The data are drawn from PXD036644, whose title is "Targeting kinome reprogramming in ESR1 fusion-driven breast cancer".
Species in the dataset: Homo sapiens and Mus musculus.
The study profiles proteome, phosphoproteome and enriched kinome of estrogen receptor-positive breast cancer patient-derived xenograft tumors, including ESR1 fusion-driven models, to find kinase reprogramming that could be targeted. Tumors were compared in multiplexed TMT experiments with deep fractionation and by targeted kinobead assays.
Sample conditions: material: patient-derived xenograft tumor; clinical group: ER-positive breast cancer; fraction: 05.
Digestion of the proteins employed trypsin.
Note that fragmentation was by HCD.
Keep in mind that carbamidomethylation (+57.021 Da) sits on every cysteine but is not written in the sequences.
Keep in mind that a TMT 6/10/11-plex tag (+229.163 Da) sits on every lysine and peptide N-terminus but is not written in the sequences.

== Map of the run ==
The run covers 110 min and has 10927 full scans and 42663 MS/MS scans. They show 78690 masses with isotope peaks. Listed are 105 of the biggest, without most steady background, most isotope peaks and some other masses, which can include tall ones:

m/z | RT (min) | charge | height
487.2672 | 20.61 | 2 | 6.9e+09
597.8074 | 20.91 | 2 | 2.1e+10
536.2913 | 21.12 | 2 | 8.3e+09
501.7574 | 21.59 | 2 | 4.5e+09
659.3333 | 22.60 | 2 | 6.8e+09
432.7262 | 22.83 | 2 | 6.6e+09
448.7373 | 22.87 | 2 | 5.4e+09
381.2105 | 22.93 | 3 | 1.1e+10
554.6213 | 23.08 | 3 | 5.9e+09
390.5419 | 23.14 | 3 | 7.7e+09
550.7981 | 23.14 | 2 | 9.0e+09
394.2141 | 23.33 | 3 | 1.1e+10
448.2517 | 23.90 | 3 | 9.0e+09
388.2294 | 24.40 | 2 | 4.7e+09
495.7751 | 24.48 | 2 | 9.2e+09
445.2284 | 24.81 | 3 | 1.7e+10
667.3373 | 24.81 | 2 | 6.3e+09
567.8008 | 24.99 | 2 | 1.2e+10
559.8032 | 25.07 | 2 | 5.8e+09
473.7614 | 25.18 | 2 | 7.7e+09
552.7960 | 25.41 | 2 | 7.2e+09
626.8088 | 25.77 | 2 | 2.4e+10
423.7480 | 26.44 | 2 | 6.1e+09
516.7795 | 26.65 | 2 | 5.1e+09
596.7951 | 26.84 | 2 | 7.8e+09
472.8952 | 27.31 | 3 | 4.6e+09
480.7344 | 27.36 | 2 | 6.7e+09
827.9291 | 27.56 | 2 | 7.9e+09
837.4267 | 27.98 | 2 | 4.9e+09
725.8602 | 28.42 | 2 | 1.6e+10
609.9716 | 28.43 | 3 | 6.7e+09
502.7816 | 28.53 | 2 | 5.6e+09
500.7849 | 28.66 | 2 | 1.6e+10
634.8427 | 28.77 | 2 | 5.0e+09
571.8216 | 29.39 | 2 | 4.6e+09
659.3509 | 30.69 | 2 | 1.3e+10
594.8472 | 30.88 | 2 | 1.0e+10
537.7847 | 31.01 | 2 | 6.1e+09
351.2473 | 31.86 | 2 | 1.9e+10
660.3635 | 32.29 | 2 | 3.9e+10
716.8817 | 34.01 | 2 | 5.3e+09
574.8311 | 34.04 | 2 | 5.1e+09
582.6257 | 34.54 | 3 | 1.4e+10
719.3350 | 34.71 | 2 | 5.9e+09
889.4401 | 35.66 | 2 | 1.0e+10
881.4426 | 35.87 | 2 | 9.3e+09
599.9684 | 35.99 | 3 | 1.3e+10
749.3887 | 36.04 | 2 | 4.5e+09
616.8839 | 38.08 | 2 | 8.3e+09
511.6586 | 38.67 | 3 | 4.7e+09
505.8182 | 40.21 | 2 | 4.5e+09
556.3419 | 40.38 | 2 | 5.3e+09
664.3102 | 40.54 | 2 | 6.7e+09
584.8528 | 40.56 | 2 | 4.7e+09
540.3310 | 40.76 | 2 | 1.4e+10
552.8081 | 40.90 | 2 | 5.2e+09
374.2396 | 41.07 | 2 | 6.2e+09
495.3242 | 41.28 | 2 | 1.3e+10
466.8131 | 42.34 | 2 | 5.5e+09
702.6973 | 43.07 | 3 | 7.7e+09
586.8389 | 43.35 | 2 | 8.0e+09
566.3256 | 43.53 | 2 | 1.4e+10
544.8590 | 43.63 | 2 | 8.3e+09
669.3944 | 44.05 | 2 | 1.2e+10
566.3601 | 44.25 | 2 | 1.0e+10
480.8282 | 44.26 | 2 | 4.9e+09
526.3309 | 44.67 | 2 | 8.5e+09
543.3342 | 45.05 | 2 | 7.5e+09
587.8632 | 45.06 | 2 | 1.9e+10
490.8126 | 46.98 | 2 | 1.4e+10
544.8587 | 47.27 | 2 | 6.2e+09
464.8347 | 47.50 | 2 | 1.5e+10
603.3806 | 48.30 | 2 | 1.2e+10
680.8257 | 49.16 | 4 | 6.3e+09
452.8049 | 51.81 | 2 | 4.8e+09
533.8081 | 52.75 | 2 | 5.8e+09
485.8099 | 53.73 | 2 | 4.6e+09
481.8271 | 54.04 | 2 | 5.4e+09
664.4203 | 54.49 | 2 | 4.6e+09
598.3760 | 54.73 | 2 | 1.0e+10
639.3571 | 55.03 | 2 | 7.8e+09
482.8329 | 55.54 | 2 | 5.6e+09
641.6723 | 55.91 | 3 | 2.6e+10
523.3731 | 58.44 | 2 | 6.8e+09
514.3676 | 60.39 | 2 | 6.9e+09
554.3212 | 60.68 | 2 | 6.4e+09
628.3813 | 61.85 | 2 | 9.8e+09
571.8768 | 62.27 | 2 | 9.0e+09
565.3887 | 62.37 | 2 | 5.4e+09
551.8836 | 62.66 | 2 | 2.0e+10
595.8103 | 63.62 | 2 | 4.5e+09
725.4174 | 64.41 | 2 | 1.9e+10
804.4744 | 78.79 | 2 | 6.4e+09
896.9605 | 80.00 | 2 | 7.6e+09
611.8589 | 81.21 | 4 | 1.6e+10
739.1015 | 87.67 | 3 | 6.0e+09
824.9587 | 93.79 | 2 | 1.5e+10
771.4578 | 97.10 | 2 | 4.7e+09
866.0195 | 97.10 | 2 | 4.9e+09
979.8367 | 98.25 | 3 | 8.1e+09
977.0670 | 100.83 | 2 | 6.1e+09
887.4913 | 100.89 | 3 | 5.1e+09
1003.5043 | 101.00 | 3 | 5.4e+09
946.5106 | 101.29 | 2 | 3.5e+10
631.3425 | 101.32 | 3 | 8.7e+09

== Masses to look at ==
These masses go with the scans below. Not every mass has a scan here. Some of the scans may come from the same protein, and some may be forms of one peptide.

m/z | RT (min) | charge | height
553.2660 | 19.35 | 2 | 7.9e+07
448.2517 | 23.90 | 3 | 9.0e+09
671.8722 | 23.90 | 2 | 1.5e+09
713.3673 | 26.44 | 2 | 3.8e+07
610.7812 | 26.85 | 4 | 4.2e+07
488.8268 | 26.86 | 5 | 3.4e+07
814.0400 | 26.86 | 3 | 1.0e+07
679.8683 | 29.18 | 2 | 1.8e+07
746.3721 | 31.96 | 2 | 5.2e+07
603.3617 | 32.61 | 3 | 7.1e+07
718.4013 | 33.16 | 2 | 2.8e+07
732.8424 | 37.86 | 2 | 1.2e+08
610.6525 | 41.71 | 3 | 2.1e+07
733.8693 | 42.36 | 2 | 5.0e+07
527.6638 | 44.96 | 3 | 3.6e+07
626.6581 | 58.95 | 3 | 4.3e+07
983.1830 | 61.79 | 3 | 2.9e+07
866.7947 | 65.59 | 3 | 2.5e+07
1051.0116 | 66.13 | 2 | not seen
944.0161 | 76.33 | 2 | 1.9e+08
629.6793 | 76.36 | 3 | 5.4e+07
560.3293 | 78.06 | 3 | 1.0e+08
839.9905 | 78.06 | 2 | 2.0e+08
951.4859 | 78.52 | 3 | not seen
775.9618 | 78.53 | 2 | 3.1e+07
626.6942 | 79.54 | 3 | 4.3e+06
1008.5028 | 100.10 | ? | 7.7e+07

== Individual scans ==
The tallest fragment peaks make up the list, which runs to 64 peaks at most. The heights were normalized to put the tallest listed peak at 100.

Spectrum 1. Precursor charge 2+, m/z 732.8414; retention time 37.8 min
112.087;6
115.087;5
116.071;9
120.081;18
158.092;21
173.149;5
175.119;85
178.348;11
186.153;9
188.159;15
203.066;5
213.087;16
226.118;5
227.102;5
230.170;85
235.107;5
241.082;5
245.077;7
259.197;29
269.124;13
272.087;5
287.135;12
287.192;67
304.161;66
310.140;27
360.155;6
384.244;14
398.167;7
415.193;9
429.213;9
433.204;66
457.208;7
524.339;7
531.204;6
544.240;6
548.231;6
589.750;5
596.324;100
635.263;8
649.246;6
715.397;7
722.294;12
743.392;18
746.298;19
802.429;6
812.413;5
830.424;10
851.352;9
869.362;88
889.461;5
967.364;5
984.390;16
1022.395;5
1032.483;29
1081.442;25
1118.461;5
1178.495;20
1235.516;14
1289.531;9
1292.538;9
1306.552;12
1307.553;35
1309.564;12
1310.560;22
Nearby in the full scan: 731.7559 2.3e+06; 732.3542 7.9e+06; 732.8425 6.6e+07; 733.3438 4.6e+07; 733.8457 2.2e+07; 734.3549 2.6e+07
Annotated peaks: 175.12 -> y1, 304.16 -> y2, 433.20 -> y3, 548.23 -> y4, 635.26 -> y5, 722.29 -> y6, 869.36 -> y7, 984.39 -> y8, 1081.44 -> y9, 1178.50 -> y10, 589.75 -> y10++, 287.19 -> b1, 384.24 -> b2, 596.32 -> b4, 743.39 -> b5, 830.42 -> b6, 1032.48 -> b8, 158.09 -> y1-NH3, 287.14 -> y2-NH3, 415.19 -> y3-H2O, 531.20 -> y4-NH3, 851.35 -> y7-H2O, 967.36 -> y8-NH3, 812.41 -> b6-H2O, 259.20 -> a1, 715.40 -> a5, 802.43 -> a6, 203.07 -> int. SD, 213.09 -> int. PD, 235.11 -> int. FS, 245.08 -> int. DE, 310.14 -> int. PPD, 360.16 -> int. PDF, 457.21 -> int. PPDF, 544.24 -> int. PPDFS, 649.25 -> int. PDFSSD, 112.09 -> immonium R-NH3, 120.08 -> immonium F, 230.17 -> whole tag
Peptide call: GPPDFSSDEER
ID confidence: almost certain
Competing matches: -

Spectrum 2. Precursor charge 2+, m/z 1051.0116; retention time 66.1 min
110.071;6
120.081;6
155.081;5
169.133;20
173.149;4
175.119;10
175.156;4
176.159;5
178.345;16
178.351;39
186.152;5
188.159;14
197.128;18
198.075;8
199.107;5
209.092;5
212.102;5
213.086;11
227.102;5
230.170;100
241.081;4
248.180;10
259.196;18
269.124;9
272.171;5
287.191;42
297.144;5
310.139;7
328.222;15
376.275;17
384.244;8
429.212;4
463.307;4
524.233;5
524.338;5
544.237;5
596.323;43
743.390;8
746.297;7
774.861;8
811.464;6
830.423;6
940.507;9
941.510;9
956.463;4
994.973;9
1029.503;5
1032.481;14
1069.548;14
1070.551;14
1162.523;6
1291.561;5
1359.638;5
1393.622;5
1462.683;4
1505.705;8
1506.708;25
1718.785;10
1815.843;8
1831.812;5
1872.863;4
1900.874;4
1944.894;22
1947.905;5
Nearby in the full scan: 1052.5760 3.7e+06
Relative to scan 1, this peptide measures about 636.34 Da heavier. The peaks in common include scan 1's b1, b2, b4, b5, b6 and b8. Moved by the same mass: that scan's y1 to 811.46 (y7 here), y2 to 940.51 (y8 here), y3 to 1069.55 (y9 here), y7 to 1505.71 (y13 here).
Annotated peaks: 328.22 -> y3, 811.46 -> y7, 940.51 -> y8, 1069.55 -> y9, 1505.71 -> y13, 287.19 -> b1, 384.24 -> b2, 596.32 -> b4, 743.39 -> b5, 830.42 -> b6, 1032.48 -> b8, 259.20 -> a1, 310.14 -> int. PPD, 544.24 -> int. EERE, 120.08 -> immonium F, 230.17 -> whole tag, 941.51 -> y8 isotope, 1070.55 -> y9 isotope
Peptide call: GPPDFSSDEEREPTPVL
ID confidence: almost certain
Competing matches: -

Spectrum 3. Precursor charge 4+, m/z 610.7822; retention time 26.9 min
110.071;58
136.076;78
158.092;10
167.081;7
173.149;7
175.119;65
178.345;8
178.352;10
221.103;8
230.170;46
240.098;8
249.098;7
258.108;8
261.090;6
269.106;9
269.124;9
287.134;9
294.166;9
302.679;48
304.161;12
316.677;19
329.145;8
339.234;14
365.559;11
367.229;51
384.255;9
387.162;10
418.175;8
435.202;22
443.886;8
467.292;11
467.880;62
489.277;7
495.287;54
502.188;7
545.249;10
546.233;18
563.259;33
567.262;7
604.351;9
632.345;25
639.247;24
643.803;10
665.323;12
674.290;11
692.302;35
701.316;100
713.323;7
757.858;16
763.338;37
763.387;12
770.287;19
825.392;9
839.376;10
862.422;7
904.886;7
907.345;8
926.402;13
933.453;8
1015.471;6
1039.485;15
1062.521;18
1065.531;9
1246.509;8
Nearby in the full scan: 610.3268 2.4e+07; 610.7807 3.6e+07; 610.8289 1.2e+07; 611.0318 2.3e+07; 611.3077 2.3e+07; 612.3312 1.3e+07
Annotated peaks: 175.12 -> y1, 304.16 -> y2, 435.20 -> y3, 563.26 -> y4, 692.30 -> y5, 763.34 -> y6, 926.40 -> y7, 1039.49 -> y8, 713.32 -> y11++, 904.89 -> y14++, 367.23 -> b1, 495.29 -> b2, 632.35 -> b3, 316.68 -> b3++, 763.39 -> b4, 1015.47 -> b6, 643.80 -> b8++, 701.32 -> b9++, 467.88 -> b9+++, 757.86 -> b10++, 158.09 -> y1-NH3, 287.13 -> y2-NH3, 418.18 -> y3-NH3, 545.25 -> y4-H2O, 546.23 -> y4-NH3, 674.29 -> y5-H2O, 339.23 -> a1, 467.29 -> a2, 604.35 -> a3, 240.10 -> int. EQ-H2O, 258.11 -> int. EQ, 261.09 -> int. ME, 269.11 -> int. HM, 329.15 -> int. AEQ, 387.16 -> int. DRD, 502.19 -> int. DRDD, 110.07 -> immonium H, 136.08 -> immonium Y, 230.17 -> whole tag
Peptide call: HQHMHDRDDLYAEQMER
ID confidence: almost certain
Competing matches: -

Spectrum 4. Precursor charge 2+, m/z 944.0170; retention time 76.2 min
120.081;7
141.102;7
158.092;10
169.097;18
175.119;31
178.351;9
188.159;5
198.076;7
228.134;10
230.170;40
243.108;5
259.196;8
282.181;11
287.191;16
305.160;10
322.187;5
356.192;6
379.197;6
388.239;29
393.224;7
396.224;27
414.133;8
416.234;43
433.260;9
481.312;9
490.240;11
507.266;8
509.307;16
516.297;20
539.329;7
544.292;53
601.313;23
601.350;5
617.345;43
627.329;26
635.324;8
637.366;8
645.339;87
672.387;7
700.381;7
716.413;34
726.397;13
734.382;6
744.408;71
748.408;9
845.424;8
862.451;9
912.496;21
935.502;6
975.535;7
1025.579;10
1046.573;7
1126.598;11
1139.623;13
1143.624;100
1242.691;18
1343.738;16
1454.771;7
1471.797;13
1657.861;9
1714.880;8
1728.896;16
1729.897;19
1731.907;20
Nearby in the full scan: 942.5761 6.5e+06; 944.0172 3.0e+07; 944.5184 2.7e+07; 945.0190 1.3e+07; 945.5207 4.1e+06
Annotated peaks: 175.12 -> y1, 322.19 -> y2, 393.22 -> y3, 507.27 -> y4, 635.32 -> y5, 748.41 -> y6, 862.45 -> y7, 975.54 -> y8, 1046.57 -> y9, 1143.62 -> y10, 1242.69 -> y11, 1343.74 -> y12, 1471.80 -> y13, 287.19 -> b1, 416.23 -> b2, 544.29 -> b3, 645.34 -> b4, 744.41 -> b5, 912.50 -> b7, 1025.58 -> b8, 1139.62 -> b9, 158.09 -> y1-NH3, 305.16 -> y2-NH3, 490.24 -> y4-NH3, 845.42 -> y7-NH3, 1126.60 -> y10-NH3, 1454.77 -> y13-NH3, 627.33 -> b4-H2O, 726.40 -> b5-H2O, 259.20 -> a1, 388.24 -> a2, 516.30 -> a3, 617.35 -> a4, 716.41 -> a5, 935.50 -> parent-NH3++, 141.10 -> int. PA-CO, 169.10 -> int. PA, 228.13 -> int. LN, 243.11 -> int. QN, 282.18 -> int. PAL, 356.19 -> int. NLQ, 396.22 -> int. PALN, 509.31 -> int. PALNL, 637.37 -> int. PALNLQ, 120.08 -> immonium F, 230.17 -> whole tag
Peptide call: GEQTVPALNLQNAFR
ID confidence: almost certain
Competing matches: -

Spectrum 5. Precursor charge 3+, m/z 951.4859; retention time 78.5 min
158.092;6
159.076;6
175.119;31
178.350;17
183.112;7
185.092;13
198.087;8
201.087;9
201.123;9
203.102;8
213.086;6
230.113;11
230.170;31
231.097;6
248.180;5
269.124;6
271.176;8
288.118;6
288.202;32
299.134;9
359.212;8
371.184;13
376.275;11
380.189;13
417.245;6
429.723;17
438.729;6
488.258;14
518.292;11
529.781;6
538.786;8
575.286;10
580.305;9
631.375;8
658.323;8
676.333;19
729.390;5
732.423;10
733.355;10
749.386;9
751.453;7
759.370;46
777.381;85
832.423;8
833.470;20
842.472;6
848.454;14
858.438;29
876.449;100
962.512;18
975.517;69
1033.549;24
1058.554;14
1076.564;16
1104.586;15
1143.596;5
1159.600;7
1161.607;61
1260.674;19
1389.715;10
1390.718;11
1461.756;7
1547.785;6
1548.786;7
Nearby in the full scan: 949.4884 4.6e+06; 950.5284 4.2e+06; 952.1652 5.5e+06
Annotated peaks: 175.12 -> y1, 288.20 -> y2, 417.25 -> y3, 518.29 -> y4, 631.38 -> y5, 732.42 -> y6, 833.47 -> y7, 962.51 -> y8, 1033.55 -> y9, 1104.59 -> y10, 1161.61 -> y11, 1260.67 -> y12, 1389.72 -> y13, 1547.79 -> y15, 359.21 -> b1, 488.26 -> b2, 575.29 -> b3, 676.33 -> b4, 777.38 -> b5, 876.45 -> b6, 975.52 -> b7, 1076.56 -> b8, 158.09 -> y1-NH3, 271.18 -> y2-NH3, 1143.60 -> y11-H2O, 658.32 -> b4-H2O, 759.37 -> b5-H2O, 858.44 -> b6-H2O, 1058.55 -> b8-H2O, 1159.60 -> b9-H2O, 749.39 -> a5, 848.45 -> a6, 159.08 -> int. SA, 183.11 -> int. TV-H2O, 185.09 -> int. TT-H2O, 201.09 -> int. AE, 201.12 -> int. TV, 203.10 -> int. TT, 213.09 -> int. ET-H2O, 230.11 -> int. TQ, 231.10 -> int. ET, 288.12 -> int. SAE, 230.17 -> whole tag, 1390.72 -> y13 isotope, 1548.79 -> y15 isotope
Peptide call: EESTTVVTTQSAEVGAAETTLTELR
ID confidence: almost certain
Competing matches: -

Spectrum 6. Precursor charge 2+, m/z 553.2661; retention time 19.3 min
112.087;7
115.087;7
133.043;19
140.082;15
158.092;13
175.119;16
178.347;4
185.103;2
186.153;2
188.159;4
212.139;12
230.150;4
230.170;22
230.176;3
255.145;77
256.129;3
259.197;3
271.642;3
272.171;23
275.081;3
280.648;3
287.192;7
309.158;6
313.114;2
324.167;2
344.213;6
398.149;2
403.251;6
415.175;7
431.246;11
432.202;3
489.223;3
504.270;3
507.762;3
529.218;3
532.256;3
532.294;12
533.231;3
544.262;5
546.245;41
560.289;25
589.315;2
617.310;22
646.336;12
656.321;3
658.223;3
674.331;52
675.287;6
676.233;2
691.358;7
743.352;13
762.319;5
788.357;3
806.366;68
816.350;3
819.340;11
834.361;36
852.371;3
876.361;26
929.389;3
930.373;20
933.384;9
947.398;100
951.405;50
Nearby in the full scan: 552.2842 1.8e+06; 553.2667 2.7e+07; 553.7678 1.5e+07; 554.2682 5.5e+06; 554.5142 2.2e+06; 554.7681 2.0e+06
Annotated peaks: 175.12 -> y1, 272.17 -> y2, 432.20 -> y3, 489.22 -> y4, 546.25 -> y5, 675.29 -> y6, 762.32 -> y7, 819.34 -> y8, 287.19 -> b1, 344.21 -> b2, 431.25 -> b3, 560.29 -> b4, 617.31 -> b5, 674.33 -> b6, 834.36 -> b7, 158.09 -> y1-NH3, 255.15 -> y2-NH3, 415.18 -> y3-NH3, 529.22 -> y5-NH3, 656.32 -> b6-H2O, 816.35 -> b7-H2O, 259.20 -> a1, 403.25 -> a3, 532.29 -> a4, 589.32 -> a5, 646.34 -> a6, 806.37 -> a7, 544.26 -> parent-H2O++, 275.08 -> int. GGC, 112.09 -> immonium R-NH3, 133.04 -> immonium C(cam), 230.17 -> whole tag
Peptide call: GGSEGGCPR
ID confidence: almost certain
Competing matches: -

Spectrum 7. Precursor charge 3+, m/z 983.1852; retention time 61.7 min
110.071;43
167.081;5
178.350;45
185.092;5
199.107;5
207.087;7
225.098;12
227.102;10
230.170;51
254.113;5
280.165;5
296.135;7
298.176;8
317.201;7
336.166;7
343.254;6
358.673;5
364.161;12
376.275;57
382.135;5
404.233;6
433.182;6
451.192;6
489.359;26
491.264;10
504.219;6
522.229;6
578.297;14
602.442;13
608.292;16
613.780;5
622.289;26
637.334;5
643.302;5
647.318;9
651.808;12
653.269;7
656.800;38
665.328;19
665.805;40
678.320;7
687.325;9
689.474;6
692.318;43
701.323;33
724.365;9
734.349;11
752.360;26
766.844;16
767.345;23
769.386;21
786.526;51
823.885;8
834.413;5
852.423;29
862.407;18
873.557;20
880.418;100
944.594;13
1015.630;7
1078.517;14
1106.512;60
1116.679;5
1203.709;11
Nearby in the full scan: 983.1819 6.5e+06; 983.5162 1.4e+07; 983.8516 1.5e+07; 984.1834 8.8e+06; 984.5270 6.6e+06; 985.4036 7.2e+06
Annotated peaks: 376.28 -> y1, 489.36 -> y2, 602.44 -> y3, 689.47 -> y4, 786.53 -> y5, 873.56 -> y6, 944.59 -> y7, 1015.63 -> y8, 1116.68 -> y9, 1203.71 -> y10, 317.20 -> b1, 404.23 -> b2, 491.26 -> b3, 578.30 -> b4, 665.33 -> b5, 752.36 -> b6, 880.42 -> b7, 1106.51 -> b9, 622.29 -> b10++, 665.81 -> b11++, 701.32 -> b12++, 766.84 -> b13++, 647.32 -> b5-H2O, 734.35 -> b6-H2O, 862.41 -> b7-H2O, 613.78 -> b10-NH3++, 656.80 -> b11-H2O++, 692.32 -> b12-H2O++, 637.33 -> a5, 724.37 -> a6, 852.42 -> a7, 1078.52 -> a9, 167.08 -> int. SP-H2O, 185.09 -> int. SP, 199.11 -> int. PE-CO, 207.09 -> int. HS-H2O, 225.10 -> int. HS, 227.10 -> int. PE, 280.17 -> int. PSL-H2O, 296.14 -> int. HSA, 298.18 -> int. PSL, 364.16 -> int. PEH, 451.19 -> int. PEHS, 522.23 -> int. PEHSA, 653.27 -> int. PEHSAM, 110.07 -> immonium H, 230.17 -> whole tag, 767.35 -> b13++ isotope
Peptide call: SSSSSSQPEHSAMLVSTAASPSLIK
ID confidence: almost certain
Competing matches: -

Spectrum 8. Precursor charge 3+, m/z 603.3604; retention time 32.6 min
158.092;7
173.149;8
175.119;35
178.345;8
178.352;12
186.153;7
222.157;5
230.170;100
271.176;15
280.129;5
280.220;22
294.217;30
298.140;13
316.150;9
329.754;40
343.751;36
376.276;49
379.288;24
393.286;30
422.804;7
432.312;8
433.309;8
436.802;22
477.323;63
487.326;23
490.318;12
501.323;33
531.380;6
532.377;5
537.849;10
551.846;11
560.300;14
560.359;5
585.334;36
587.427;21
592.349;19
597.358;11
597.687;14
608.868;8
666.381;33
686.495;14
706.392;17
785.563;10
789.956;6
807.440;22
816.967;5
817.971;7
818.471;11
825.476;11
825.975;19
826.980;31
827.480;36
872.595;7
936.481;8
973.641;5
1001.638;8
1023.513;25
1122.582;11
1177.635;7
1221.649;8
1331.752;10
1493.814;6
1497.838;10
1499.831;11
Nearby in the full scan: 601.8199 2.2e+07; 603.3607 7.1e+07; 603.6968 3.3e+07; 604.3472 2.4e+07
Annotated peaks: 376.28 -> y1, 477.32 -> y2, 592.35 -> y3, 706.39 -> y4, 807.44 -> y5, 936.48 -> y6, 1023.51 -> y7, 1122.58 -> y8, 1221.65 -> y9, 587.43 -> b1, 294.22 -> b1++, 686.50 -> b2, 343.75 -> b2++, 785.56 -> b3, 393.29 -> b3++, 872.60 -> b4, 436.80 -> b4++, 1001.64 -> b5, 501.32 -> b5++, 551.85 -> b6++, 608.87 -> b7++, 1331.75 -> b8, 666.38 -> b8++, 973.64 -> a5, 597.36 -> parent-H2O+++, 597.69 -> parent-NH3+++, 298.14 -> int. VSE-H2O, 316.15 -> int. VSE, 230.17 -> whole tag
Peptide call: KVVSETNDTK
ID confidence: almost certain
Competing matches: -

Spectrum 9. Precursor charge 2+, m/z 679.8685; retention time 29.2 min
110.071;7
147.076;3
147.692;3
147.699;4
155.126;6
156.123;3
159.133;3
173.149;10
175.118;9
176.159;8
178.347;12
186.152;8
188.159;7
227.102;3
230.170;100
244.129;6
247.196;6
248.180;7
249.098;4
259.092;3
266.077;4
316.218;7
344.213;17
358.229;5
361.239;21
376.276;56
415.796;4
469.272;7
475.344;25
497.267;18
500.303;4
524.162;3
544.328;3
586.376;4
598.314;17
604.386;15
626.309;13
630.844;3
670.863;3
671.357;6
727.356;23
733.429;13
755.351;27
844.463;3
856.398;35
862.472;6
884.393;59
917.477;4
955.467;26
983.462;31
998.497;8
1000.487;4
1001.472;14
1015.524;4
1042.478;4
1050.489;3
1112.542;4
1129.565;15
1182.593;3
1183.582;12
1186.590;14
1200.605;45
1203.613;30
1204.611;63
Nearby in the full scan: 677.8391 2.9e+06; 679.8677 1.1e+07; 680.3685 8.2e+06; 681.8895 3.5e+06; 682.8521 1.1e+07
Annotated peaks: 376.28 -> y1, 475.34 -> y2, 604.39 -> y3, 733.43 -> y4, 862.47 -> y5, 1015.52 -> y6, 344.21 -> b1, 497.27 -> b2, 626.31 -> b3, 755.35 -> b4, 884.39 -> b5, 983.46 -> b6, 586.38 -> y3-H2O, 844.46 -> y5-H2O, 998.50 -> y6-NH3, 316.22 -> a1, 469.27 -> a2, 598.31 -> a3, 727.36 -> a4, 856.40 -> a5, 955.47 -> a6, 670.86 -> parent-H2O++, 671.36 -> parent-NH3++, 110.07 -> immonium H, 230.17 -> whole tag
Peptide call: NH(ox)EEEVK
ID confidence: highly likely
Competing matches: -

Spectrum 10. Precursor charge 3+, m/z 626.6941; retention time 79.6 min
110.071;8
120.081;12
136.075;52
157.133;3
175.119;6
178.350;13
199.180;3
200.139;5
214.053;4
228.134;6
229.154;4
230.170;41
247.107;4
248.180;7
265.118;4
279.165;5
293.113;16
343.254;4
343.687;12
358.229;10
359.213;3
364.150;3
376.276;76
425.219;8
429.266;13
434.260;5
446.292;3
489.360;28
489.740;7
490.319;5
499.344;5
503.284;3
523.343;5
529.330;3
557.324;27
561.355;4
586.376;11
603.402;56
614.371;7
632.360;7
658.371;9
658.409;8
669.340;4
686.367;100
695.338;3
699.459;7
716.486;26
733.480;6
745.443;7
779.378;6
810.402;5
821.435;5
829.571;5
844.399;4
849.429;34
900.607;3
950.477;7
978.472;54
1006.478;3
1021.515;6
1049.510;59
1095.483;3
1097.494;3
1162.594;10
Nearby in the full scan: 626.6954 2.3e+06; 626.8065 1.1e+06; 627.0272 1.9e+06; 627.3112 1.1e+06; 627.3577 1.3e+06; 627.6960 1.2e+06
Annotated peaks: 376.28 -> y1, 489.36 -> y2, 603.40 -> y3, 716.49 -> y4, 829.57 -> y5, 900.61 -> y6, 358.23 -> b1, 429.27 -> b2, 557.32 -> b3, 686.37 -> b4, 849.43 -> b5, 978.47 -> b6, 1049.51 -> b7, 1162.59 -> b8, 586.38 -> y3-NH3, 699.46 -> y4-NH3, 669.34 -> b4-NH3, 529.33 -> a3, 658.37 -> a4, 821.44 -> a5, 950.48 -> a6, 1021.52 -> a7, 200.14 -> int. LN-CO, 228.13 -> int. LN, 265.12 -> int. EY-CO, 293.11 -> int. EY, 364.15 -> int. YEA, 136.08 -> immonium Y, 230.17 -> whole tag
Peptide call: QAQEYEALLNIK
ID confidence: almost certain
Competing matches: -

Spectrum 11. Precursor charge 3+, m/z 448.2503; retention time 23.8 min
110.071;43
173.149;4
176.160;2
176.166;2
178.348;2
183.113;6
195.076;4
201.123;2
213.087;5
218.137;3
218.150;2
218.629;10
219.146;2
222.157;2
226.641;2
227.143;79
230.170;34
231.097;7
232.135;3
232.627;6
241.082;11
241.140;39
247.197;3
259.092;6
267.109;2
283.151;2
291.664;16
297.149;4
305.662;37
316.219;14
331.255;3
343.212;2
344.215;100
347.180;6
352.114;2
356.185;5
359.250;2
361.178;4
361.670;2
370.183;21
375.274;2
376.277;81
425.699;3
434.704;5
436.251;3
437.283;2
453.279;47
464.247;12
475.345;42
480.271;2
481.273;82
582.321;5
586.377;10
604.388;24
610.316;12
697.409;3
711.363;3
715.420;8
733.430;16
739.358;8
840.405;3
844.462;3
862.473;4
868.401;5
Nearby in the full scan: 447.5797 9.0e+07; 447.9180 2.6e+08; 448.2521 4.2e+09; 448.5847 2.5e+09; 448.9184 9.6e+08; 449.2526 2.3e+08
Compared with scan 9, the neutral mass is about 15.99 Da lighter. The peaks in common include that scan's b1, y1, y2, y3, y4 and y5. Shifted by that mass: scan 9's b2 to 481.27, b3 to 610.32, b4 to 739.36, b5 to 868.40.
Annotated peaks: 376.28 -> y1, 475.35 -> y2, 604.39 -> y3, 733.43 -> y4, 862.47 -> y5, 344.22 -> b1, 481.27 -> b2, 241.14 -> b2++, 610.32 -> b3, 305.66 -> b3++, 739.36 -> b4, 370.18 -> b4++, 868.40 -> b5, 434.70 -> b5++, 359.25 -> y1-NH3, 586.38 -> y3-H2O, 715.42 -> y4-H2O, 844.46 -> y5-H2O, 464.25 -> b2-NH3, 232.14 -> b2-H2O++, 232.63 -> b2-NH3++, 297.15 -> b3-NH3++, 361.18 -> b4-H2O++, 361.67 -> b4-NH3++, 425.70 -> b5-H2O++, 316.22 -> a1, 453.28 -> a2, 582.32 -> a3, 711.36 -> a4, 840.41 -> a5, 231.10 -> int. EE-CO, 241.08 -> int. EE-H2O, 259.09 -> int. EE, 267.11 -> int. HE, 110.07 -> immonium H, 230.17 -> whole tag
Peptide call: NHEEEVK
ID confidence: almost certain
Competing matches: -

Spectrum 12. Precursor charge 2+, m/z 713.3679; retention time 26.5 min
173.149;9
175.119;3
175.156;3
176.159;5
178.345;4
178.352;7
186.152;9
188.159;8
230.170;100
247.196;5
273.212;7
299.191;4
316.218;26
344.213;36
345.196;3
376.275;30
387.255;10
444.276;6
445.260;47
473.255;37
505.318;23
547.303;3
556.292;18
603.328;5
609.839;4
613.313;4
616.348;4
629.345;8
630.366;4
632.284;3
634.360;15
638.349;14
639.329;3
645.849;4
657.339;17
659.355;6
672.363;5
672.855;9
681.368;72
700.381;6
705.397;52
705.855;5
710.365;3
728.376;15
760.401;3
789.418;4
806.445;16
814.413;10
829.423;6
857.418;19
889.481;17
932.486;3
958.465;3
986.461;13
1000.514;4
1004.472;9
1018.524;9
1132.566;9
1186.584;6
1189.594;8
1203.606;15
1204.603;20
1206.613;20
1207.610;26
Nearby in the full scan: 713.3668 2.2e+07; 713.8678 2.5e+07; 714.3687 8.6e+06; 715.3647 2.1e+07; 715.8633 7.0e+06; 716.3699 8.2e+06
Annotated peaks: 376.28 -> y1, 505.32 -> y2, 634.36 -> y3, 705.40 -> y4, 806.45 -> y5, 344.21 -> b1, 473.26 -> b2, 616.35 -> y3-H2O, 789.42 -> y5-NH3, 889.48 -> y6-CH4SO, 1018.52 -> y7-CH4SO, 556.29 -> b3-CH4SO, 657.34 -> b4-CH4SO, 728.38 -> b5-CH4SO, 857.42 -> b6-CH4SO, 986.46 -> b7-CH4SO, 316.22 -> a1, 445.26 -> a2, 681.37 -> parent-CH4SO++, 230.17 -> whole tag
Peptide call: NEM(ox)TAEEK
ID confidence: almost certain
Competing matches: -

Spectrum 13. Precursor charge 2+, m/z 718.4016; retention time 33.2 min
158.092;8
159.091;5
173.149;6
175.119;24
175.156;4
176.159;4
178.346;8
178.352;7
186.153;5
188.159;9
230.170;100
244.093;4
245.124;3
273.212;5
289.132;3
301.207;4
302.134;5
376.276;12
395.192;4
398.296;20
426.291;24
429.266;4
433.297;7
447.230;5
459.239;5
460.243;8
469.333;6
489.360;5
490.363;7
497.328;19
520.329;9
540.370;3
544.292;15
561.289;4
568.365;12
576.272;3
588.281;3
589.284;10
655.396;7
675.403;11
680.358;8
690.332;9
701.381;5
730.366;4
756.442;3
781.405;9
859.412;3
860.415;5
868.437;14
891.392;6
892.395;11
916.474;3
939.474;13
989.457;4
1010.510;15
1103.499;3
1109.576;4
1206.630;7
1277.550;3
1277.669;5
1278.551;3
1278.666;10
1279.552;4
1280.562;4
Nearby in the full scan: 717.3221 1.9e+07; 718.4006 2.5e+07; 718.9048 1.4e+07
Annotated peaks: 376.28 -> y1, 433.30 -> y2, 520.33 -> y3, 680.36 -> y4, 781.41 -> y5, 868.44 -> y6, 939.47 -> y7, 1010.51 -> y8, 1109.58 -> y9, 426.29 -> b2, 497.33 -> b3, 568.37 -> b4, 655.40 -> b5, 756.44 -> b6, 916.47 -> b7, 398.30 -> a2, 469.33 -> a3, 540.37 -> a4, 230.17 -> whole tag
Peptide call: PVAASTCSGK
ID confidence: almost certain
Competing matches: -

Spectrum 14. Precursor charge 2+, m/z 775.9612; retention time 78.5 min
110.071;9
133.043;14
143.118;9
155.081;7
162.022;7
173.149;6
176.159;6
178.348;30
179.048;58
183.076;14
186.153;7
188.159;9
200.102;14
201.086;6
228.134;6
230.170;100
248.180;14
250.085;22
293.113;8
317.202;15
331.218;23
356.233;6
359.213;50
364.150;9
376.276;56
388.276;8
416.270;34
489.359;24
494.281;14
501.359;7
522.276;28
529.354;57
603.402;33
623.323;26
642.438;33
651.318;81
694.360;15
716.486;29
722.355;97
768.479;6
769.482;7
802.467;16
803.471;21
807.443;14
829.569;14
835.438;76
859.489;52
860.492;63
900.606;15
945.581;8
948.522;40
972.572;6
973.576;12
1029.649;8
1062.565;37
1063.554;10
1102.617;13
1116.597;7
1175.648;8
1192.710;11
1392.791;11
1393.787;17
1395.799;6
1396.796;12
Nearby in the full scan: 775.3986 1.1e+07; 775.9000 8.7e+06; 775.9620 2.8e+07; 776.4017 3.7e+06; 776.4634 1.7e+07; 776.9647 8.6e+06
Relative to scan 10, this peptide measures about 327.15 Da lighter. Shared peaks include scan 10's y1, y2, y3, y4, y5 and y6. Shifted by that mass: that scan's b4 to 359.21 (b1 here), b5 to 522.28 (b2 here), b6 to 651.32 (b3 here), b7 to 722.36 (b4 here), b8 to 835.44 (b5 here).
Annotated peaks: 376.28 -> y1, 489.36 -> y2, 603.40 -> y3, 716.49 -> y4, 829.57 -> y5, 900.61 -> y6, 1029.65 -> y7, 1192.71 -> y8, 359.21 -> b1, 522.28 -> b2, 651.32 -> b3, 722.36 -> b4, 835.44 -> b5, 948.52 -> b6, 1062.57 -> b7, 1175.65 -> b8, 331.22 -> a1, 494.28 -> a2, 623.32 -> a3, 694.36 -> a4, 807.44 -> a5, 183.08 -> int. EA-H2O, 201.09 -> int. EA, 228.13 -> int. LN, 293.11 -> int. YE, 364.15 -> int. YEA, 230.17 -> whole tag
Peptide call: EYEALLNIK
ID confidence: almost certain
Competing matches: -

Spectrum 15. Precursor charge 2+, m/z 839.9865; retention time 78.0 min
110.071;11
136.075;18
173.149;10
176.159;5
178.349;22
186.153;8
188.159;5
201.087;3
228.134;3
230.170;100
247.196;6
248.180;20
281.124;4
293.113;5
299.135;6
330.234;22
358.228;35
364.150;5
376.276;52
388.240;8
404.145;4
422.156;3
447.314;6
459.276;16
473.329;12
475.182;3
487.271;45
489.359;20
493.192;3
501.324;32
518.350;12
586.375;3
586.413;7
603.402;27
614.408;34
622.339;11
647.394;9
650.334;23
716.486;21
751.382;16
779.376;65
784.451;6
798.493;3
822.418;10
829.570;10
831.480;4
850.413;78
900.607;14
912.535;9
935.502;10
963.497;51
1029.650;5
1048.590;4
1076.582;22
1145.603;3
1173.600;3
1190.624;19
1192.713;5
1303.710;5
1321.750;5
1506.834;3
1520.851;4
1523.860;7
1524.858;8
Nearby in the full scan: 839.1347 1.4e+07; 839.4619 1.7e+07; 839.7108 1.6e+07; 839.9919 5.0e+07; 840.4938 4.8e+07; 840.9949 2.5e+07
Relative to scan 14, the neutral mass is about 128.05 Da heavier. Recurring here: scan 14's y1, y2, y3, y4, y5, y6, y7 and y8. Moved by the same mass: that scan's b1 to 487.27 (b2 here), b2 to 650.33 (b3 here), b3 to 779.38 (b4 here), b4 to 850.41 (b5 here), b5 to 963.50 (b6 here).
Annotated peaks: 376.28 -> y1, 489.36 -> y2, 603.40 -> y3, 716.49 -> y4, 829.57 -> y5, 900.61 -> y6, 1029.65 -> y7, 1192.71 -> y8, 1321.75 -> y9, 358.23 -> b1, 487.27 -> b2, 650.33 -> b3, 779.38 -> b4, 850.41 -> b5, 963.50 -> b6, 1076.58 -> b7, 1190.62 -> b8, 1303.71 -> b9, 586.38 -> y3-NH3, 1173.60 -> b8-NH3, 330.23 -> a1, 459.28 -> a2, 622.34 -> a3, 751.38 -> a4, 822.42 -> a5, 935.50 -> a6, 1048.59 -> a7, 831.48 -> parent-NH3++, 201.09 -> int. EA, 228.13 -> int. LN, 293.11 -> int. EY, 364.15 -> int. YEA, 404.15 -> int. EYE-H2O, 422.16 -> int. EYE, 493.19 -> int. EYEA, 136.08 -> immonium Y, 230.17 -> whole tag
Peptide call: QEYEALLNIK
ID confidence: almost certain
Competing matches: -

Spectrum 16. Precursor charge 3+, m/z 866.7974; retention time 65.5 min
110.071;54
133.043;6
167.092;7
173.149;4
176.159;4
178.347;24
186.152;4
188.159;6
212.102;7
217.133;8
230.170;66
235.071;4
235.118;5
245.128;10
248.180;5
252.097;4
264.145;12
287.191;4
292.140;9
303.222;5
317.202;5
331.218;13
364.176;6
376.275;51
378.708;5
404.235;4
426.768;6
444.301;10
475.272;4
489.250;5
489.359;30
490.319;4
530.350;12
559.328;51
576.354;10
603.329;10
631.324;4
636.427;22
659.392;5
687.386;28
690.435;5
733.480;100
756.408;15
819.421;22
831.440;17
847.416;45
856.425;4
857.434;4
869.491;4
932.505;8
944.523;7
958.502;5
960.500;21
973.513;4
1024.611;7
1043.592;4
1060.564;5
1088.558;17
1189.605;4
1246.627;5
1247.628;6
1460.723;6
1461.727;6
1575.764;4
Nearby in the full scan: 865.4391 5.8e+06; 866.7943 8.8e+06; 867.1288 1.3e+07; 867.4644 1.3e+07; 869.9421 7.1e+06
Annotated peaks: 376.28 -> y1, 489.36 -> y2, 636.43 -> y3, 733.48 -> y4, 1024.61 -> y7, 331.22 -> b1, 444.30 -> b2, 559.33 -> b3, 687.39 -> b4, 847.42 -> b5, 960.50 -> b6, 1088.56 -> b7, 1189.61 -> b8, 1246.63 -> b9, 1460.72 -> b11, 303.22 -> a1, 659.39 -> a4, 819.42 -> a5, 932.51 -> a6, 1060.56 -> a7, 212.10 -> int. NP, 217.13 -> int. PF-CO, 235.12 -> int. HP, 245.13 -> int. PF, 292.14 -> int. PGH, 110.07 -> immonium H, 133.04 -> immonium C(cam), 230.17 -> whole tag, 1247.63 -> b9 isotope, 1461.73 -> b11 isotope
Peptide call: TLDQCIQTGVDNPGHPFIK
ID confidence: almost certain
Competing matches: -

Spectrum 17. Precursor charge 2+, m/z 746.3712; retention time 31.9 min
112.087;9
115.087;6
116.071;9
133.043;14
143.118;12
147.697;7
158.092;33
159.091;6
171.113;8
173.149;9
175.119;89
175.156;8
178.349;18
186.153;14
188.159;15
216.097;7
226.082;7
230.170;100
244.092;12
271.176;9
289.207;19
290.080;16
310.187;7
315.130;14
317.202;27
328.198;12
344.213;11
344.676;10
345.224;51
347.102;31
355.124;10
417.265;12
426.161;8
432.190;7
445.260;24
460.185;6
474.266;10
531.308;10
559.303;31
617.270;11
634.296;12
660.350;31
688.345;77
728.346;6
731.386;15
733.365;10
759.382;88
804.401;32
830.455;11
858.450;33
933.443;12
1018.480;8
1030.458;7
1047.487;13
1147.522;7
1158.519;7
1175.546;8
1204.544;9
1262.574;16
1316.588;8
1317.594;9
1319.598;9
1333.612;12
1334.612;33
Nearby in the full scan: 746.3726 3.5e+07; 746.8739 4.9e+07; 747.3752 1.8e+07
Annotated peaks: 175.12 -> y1, 345.22 -> y3, 474.27 -> y4, 634.30 -> y5, 733.37 -> y6, 804.40 -> y7, 933.44 -> y8, 1047.49 -> y9, 1175.55 -> y10, 317.20 -> b1, 445.26 -> b2, 559.30 -> b3, 688.35 -> b4, 759.38 -> b5, 858.45 -> b6, 1018.48 -> b7, 1147.52 -> b8, 1204.54 -> b9, 158.09 -> y1-NH3, 271.18 -> y2-NH3, 328.20 -> y3-NH3, 617.27 -> y5-NH3, 1030.46 -> y9-NH3, 1158.52 -> y10-NH3, 289.21 -> a1, 417.27 -> a2, 531.31 -> a3, 660.35 -> a4, 731.39 -> a5, 830.46 -> a6, 143.12 -> int. AV-CO, 171.11 -> int. AV, 216.10 -> int. NE-CO, 226.08 -> int. NE-H2O, 244.09 -> int. NE, 290.08 -> int. CE, 315.13 -> int. NEA, 347.10 -> int. CEG, 460.19 -> int. EAVC, 112.09 -> immonium R-NH3, 133.04 -> immonium C(cam), 230.17 -> whole tag
Peptide call: SQNEAVCEGLR
ID confidence: almost certain
Competing matches: -

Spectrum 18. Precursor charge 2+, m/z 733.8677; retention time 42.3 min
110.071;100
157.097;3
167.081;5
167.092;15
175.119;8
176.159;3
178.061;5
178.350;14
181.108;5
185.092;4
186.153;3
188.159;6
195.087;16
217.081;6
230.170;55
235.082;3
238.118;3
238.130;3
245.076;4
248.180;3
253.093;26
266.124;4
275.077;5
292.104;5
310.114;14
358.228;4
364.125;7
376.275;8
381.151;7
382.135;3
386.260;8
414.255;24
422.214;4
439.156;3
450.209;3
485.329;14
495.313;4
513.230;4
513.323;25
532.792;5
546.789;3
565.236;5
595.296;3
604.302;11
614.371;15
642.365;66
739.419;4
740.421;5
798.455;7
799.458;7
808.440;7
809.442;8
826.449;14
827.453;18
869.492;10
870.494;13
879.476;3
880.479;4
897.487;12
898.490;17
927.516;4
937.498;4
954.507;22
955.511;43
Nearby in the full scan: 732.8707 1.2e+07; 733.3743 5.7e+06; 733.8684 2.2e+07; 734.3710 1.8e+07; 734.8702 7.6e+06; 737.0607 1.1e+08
Annotated peaks: 513.23 -> y4, 414.26 -> b2, 513.32 -> b3, 642.37 -> b4, 739.42 -> b5, 826.45 -> b6, 897.49 -> b7, 954.51 -> b8, 495.31 -> b3-H2O, 808.44 -> b6-H2O, 879.48 -> b7-H2O, 386.26 -> a2, 485.33 -> a3, 614.37 -> a4, 798.46 -> a6, 869.49 -> a7, 157.10 -> int. PS-CO, 167.08 -> int. PS-H2O, 167.09 -> int. GH-CO, 185.09 -> int. PS, 195.09 -> int. GH, 217.08 -> int. DE-CO, 245.08 -> int. DE, 253.09 -> int. HD, 266.12 -> int. AGH, 310.11 -> int. GHD, 364.13 -> int. HDE-H2O, 381.15 -> int. AGHD, 382.14 -> int. HDE, 439.16 -> int. GHDE, 450.21 -> int. PSAGH, 565.24 -> int. PSAGHD, 110.07 -> immonium H, 230.17 -> whole tag, 799.46 -> a6 isotope
Peptide call: PSVEPSAGHDEL
ID confidence: almost certain
Competing matches: -

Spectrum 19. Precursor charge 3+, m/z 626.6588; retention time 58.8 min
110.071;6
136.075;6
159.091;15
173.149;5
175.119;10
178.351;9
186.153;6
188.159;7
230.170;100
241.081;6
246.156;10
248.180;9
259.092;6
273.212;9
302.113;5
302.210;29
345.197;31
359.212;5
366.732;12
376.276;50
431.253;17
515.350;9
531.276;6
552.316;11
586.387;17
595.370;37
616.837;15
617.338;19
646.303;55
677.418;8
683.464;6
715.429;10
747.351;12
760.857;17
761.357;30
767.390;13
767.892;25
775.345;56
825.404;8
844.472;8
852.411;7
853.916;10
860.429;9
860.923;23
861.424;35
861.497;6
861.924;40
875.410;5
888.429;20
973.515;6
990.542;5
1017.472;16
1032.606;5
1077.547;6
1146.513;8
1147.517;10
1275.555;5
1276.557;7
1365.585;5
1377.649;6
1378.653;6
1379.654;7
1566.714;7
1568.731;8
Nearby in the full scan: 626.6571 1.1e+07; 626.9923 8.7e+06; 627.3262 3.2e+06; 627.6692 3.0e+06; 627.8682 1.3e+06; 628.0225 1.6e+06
Annotated peaks: 376.28 -> y1, 302.21 -> y3++, 366.73 -> y4++, 861.50 -> y5, 431.25 -> y5++, 990.54 -> y6, 552.32 -> y7++, 616.84 -> y8++, 767.39 -> y10++, 345.20 -> b1, 531.28 -> b2, 646.30 -> b3, 775.35 -> b4, 888.43 -> b5, 1017.47 -> b6, 1146.51 -> b7, 1275.56 -> b8, 515.35 -> y2-NH3, 586.39 -> y3-NH3, 715.43 -> y4-NH3, 844.47 -> y5-NH3, 973.52 -> y6-NH3, 747.35 -> a4, 860.43 -> a5, 241.08 -> int. EE-H2O, 259.09 -> int. EE, 302.11 -> int. WD, 159.09 -> immonium W, 230.17 -> whole tag, 617.34 -> y8++ isotope, 1147.52 -> b7 isotope, 1276.56 -> b8 isotope
Peptide call: DWDELEEEARK
ID confidence: almost certain
Competing matches: -

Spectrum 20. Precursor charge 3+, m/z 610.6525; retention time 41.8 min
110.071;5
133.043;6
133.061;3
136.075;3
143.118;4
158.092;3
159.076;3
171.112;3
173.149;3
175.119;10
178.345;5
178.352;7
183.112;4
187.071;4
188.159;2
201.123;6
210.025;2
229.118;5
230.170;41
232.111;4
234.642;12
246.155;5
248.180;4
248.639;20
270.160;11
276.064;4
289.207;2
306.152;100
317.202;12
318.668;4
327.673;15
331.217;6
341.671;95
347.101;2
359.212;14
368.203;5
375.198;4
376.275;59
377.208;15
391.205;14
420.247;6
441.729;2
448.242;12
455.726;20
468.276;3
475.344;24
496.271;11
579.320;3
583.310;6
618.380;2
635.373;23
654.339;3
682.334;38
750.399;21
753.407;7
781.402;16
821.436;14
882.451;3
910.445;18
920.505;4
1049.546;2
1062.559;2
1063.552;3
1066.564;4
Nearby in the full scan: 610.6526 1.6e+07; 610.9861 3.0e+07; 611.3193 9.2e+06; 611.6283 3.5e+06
Annotated peaks: 376.28 -> y1, 475.34 -> y2, 635.37 -> y3, 750.40 -> y4, 821.44 -> y5, 920.51 -> y6, 1049.55 -> y7, 359.21 -> b1, 496.27 -> b2, 248.64 -> b2++, 306.15 -> b3++, 682.33 -> b4, 341.67 -> b4++, 781.40 -> b5, 391.21 -> b5++, 910.45 -> b6, 455.73 -> b6++, 331.22 -> a1, 468.28 -> a2, 654.34 -> a4, 753.41 -> a5, 882.45 -> a6, 143.12 -> int. AV-CO, 159.08 -> int. DA-CO, 171.11 -> int. AV, 187.07 -> int. DA, 201.12 -> int. VE-CO, 229.12 -> int. VE, 276.06 -> int. DC, 347.10 -> int. ADC, 110.07 -> immonium H, 133.04 -> immonium C(cam), 230.17 -> whole tag
Peptide call: EHDAVEVADCVK
ID confidence: almost certain
Competing matches: -

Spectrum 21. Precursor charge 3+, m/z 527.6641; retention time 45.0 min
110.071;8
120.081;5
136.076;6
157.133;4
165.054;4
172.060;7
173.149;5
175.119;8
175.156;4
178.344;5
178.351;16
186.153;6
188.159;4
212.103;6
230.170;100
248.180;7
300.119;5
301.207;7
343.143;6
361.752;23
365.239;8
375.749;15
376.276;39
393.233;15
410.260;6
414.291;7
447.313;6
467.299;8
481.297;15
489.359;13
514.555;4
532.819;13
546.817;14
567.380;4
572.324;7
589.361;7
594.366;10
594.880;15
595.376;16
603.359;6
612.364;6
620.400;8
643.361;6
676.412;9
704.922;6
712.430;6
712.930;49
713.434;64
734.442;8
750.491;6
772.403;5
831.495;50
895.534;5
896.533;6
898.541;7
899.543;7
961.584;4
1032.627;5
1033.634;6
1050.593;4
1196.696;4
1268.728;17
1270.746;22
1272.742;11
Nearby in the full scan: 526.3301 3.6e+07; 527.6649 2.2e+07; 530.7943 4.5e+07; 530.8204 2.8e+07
Annotated peaks: 376.28 -> y1, 489.36 -> y2, 620.40 -> y3, 734.44 -> y4, 831.50 -> y5, 594.88 -> y6++, 393.23 -> b1, 750.49 -> b2, 375.75 -> b2++, 961.58 -> b4, 481.30 -> b4++, 546.82 -> b5++, 603.36 -> b6++, 365.24 -> a1, 343.14 -> int. PNM, 136.08 -> immonium Y, 230.17 -> whole tag, 595.38 -> y6++ isotope
Peptide call: YKPNMIK
ID confidence: almost certain
Competing matches: -

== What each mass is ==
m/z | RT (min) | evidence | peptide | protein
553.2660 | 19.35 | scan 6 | GGSEGGCPR | SDF2L1
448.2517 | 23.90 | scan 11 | NHEEEVK | KRT18 (or a close relative)
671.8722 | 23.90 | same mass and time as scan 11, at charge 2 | NHEEEVK | KRT18 (or a close relative)
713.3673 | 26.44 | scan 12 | NEM(ox)TAEEK | SUPT16H
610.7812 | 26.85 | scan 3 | HQHMHDRDDLYAEQMER | SUPT16H
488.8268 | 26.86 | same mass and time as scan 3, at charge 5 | HQHMHDRDDLYAEQMER | SUPT16H
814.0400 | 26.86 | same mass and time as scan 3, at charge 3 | HQHMHDRDDLYAEQMER | SUPT16H
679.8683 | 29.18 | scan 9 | NH(ox)EEEVK | KRT18 (or a close relative)
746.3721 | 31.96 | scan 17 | SQNEAVCEGLR | PRC1
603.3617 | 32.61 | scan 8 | KVVSETNDTK | KRT18 (or a close relative)
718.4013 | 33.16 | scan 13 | PVAASTCSGK | PRC1
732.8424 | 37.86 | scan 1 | GPPDFSSDEER | TMPO
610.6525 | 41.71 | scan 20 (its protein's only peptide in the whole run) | EHDAVEVADCVK | CCP110 (rests on one peptide)
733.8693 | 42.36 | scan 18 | PSVEPSAGHDEL | SDF2L1
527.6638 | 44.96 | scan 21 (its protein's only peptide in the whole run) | YKPNMIK | PRTFDC1 (rests on one peptide)
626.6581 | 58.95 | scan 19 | DWDELEEEARK | SUPT16H
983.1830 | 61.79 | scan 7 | SSSSSSQPEHSAMLVSTAASPSLIK | TMPO
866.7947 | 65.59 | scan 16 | TLDQCIQTGVDNPGHPFIK | CKMT1A (or a close relative)
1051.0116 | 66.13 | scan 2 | GPPDFSSDEEREPTPVL | TMPO
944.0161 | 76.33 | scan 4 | GEQTVPALNLQNAFR | SUPT16H
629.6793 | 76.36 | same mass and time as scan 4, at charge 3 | GEQTVPALNLQNAFR | SUPT16H
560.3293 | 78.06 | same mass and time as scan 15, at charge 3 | QEYEALLNIK | KRT18 (or a close relative)
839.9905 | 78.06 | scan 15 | QEYEALLNIK | KRT18 (or a close relative)
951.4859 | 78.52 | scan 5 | EESTTVVTTQSAEVGAAETTLTELR | KRT18 (or a close relative)
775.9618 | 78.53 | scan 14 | EYEALLNIK | KRT18 (or a close relative)
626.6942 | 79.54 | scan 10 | QAQEYEALLNIK | KRT18 (or a close relative)
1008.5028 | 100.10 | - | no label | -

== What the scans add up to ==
- Scans 1, 2 and 7: 3 peptides of Lamina-associated polypeptide 2, isoform alpha (TMPO, P42166). These scans cover residues 61-77 and 291-315 of its 694 residues.
- Scans 3, 4, 12 and 19: 4 peptides of FACT complex subunit SPT16 (SUPT16H, Q9Y5B9). These scans cover residues 466-473, 609-623, 754-770 and 989-999 of its 1047 residues.
- Scans 5, 8, 9, 10, 11, 14 and 15: 6 peptides of Keratin, type I cytoskeletal 18 (KRT18, P05783). These scans cover residues 216-222, 276-300, 359-370 and 417-426 of its 430 residues.
- Scans 6 and 18: 2 peptides of Stromal cell-derived factor 2-like protein 1 (SDF2L1, Q9HCN8). These scans cover residues 86-94 and 210-221 of its 221 residues.
- Scans 13 and 17: 2 peptides of Protein regulator of cytokinesis 1 (PRC1, O43663). These scans cover residues 230-240 and 525-534 of its 620 residues.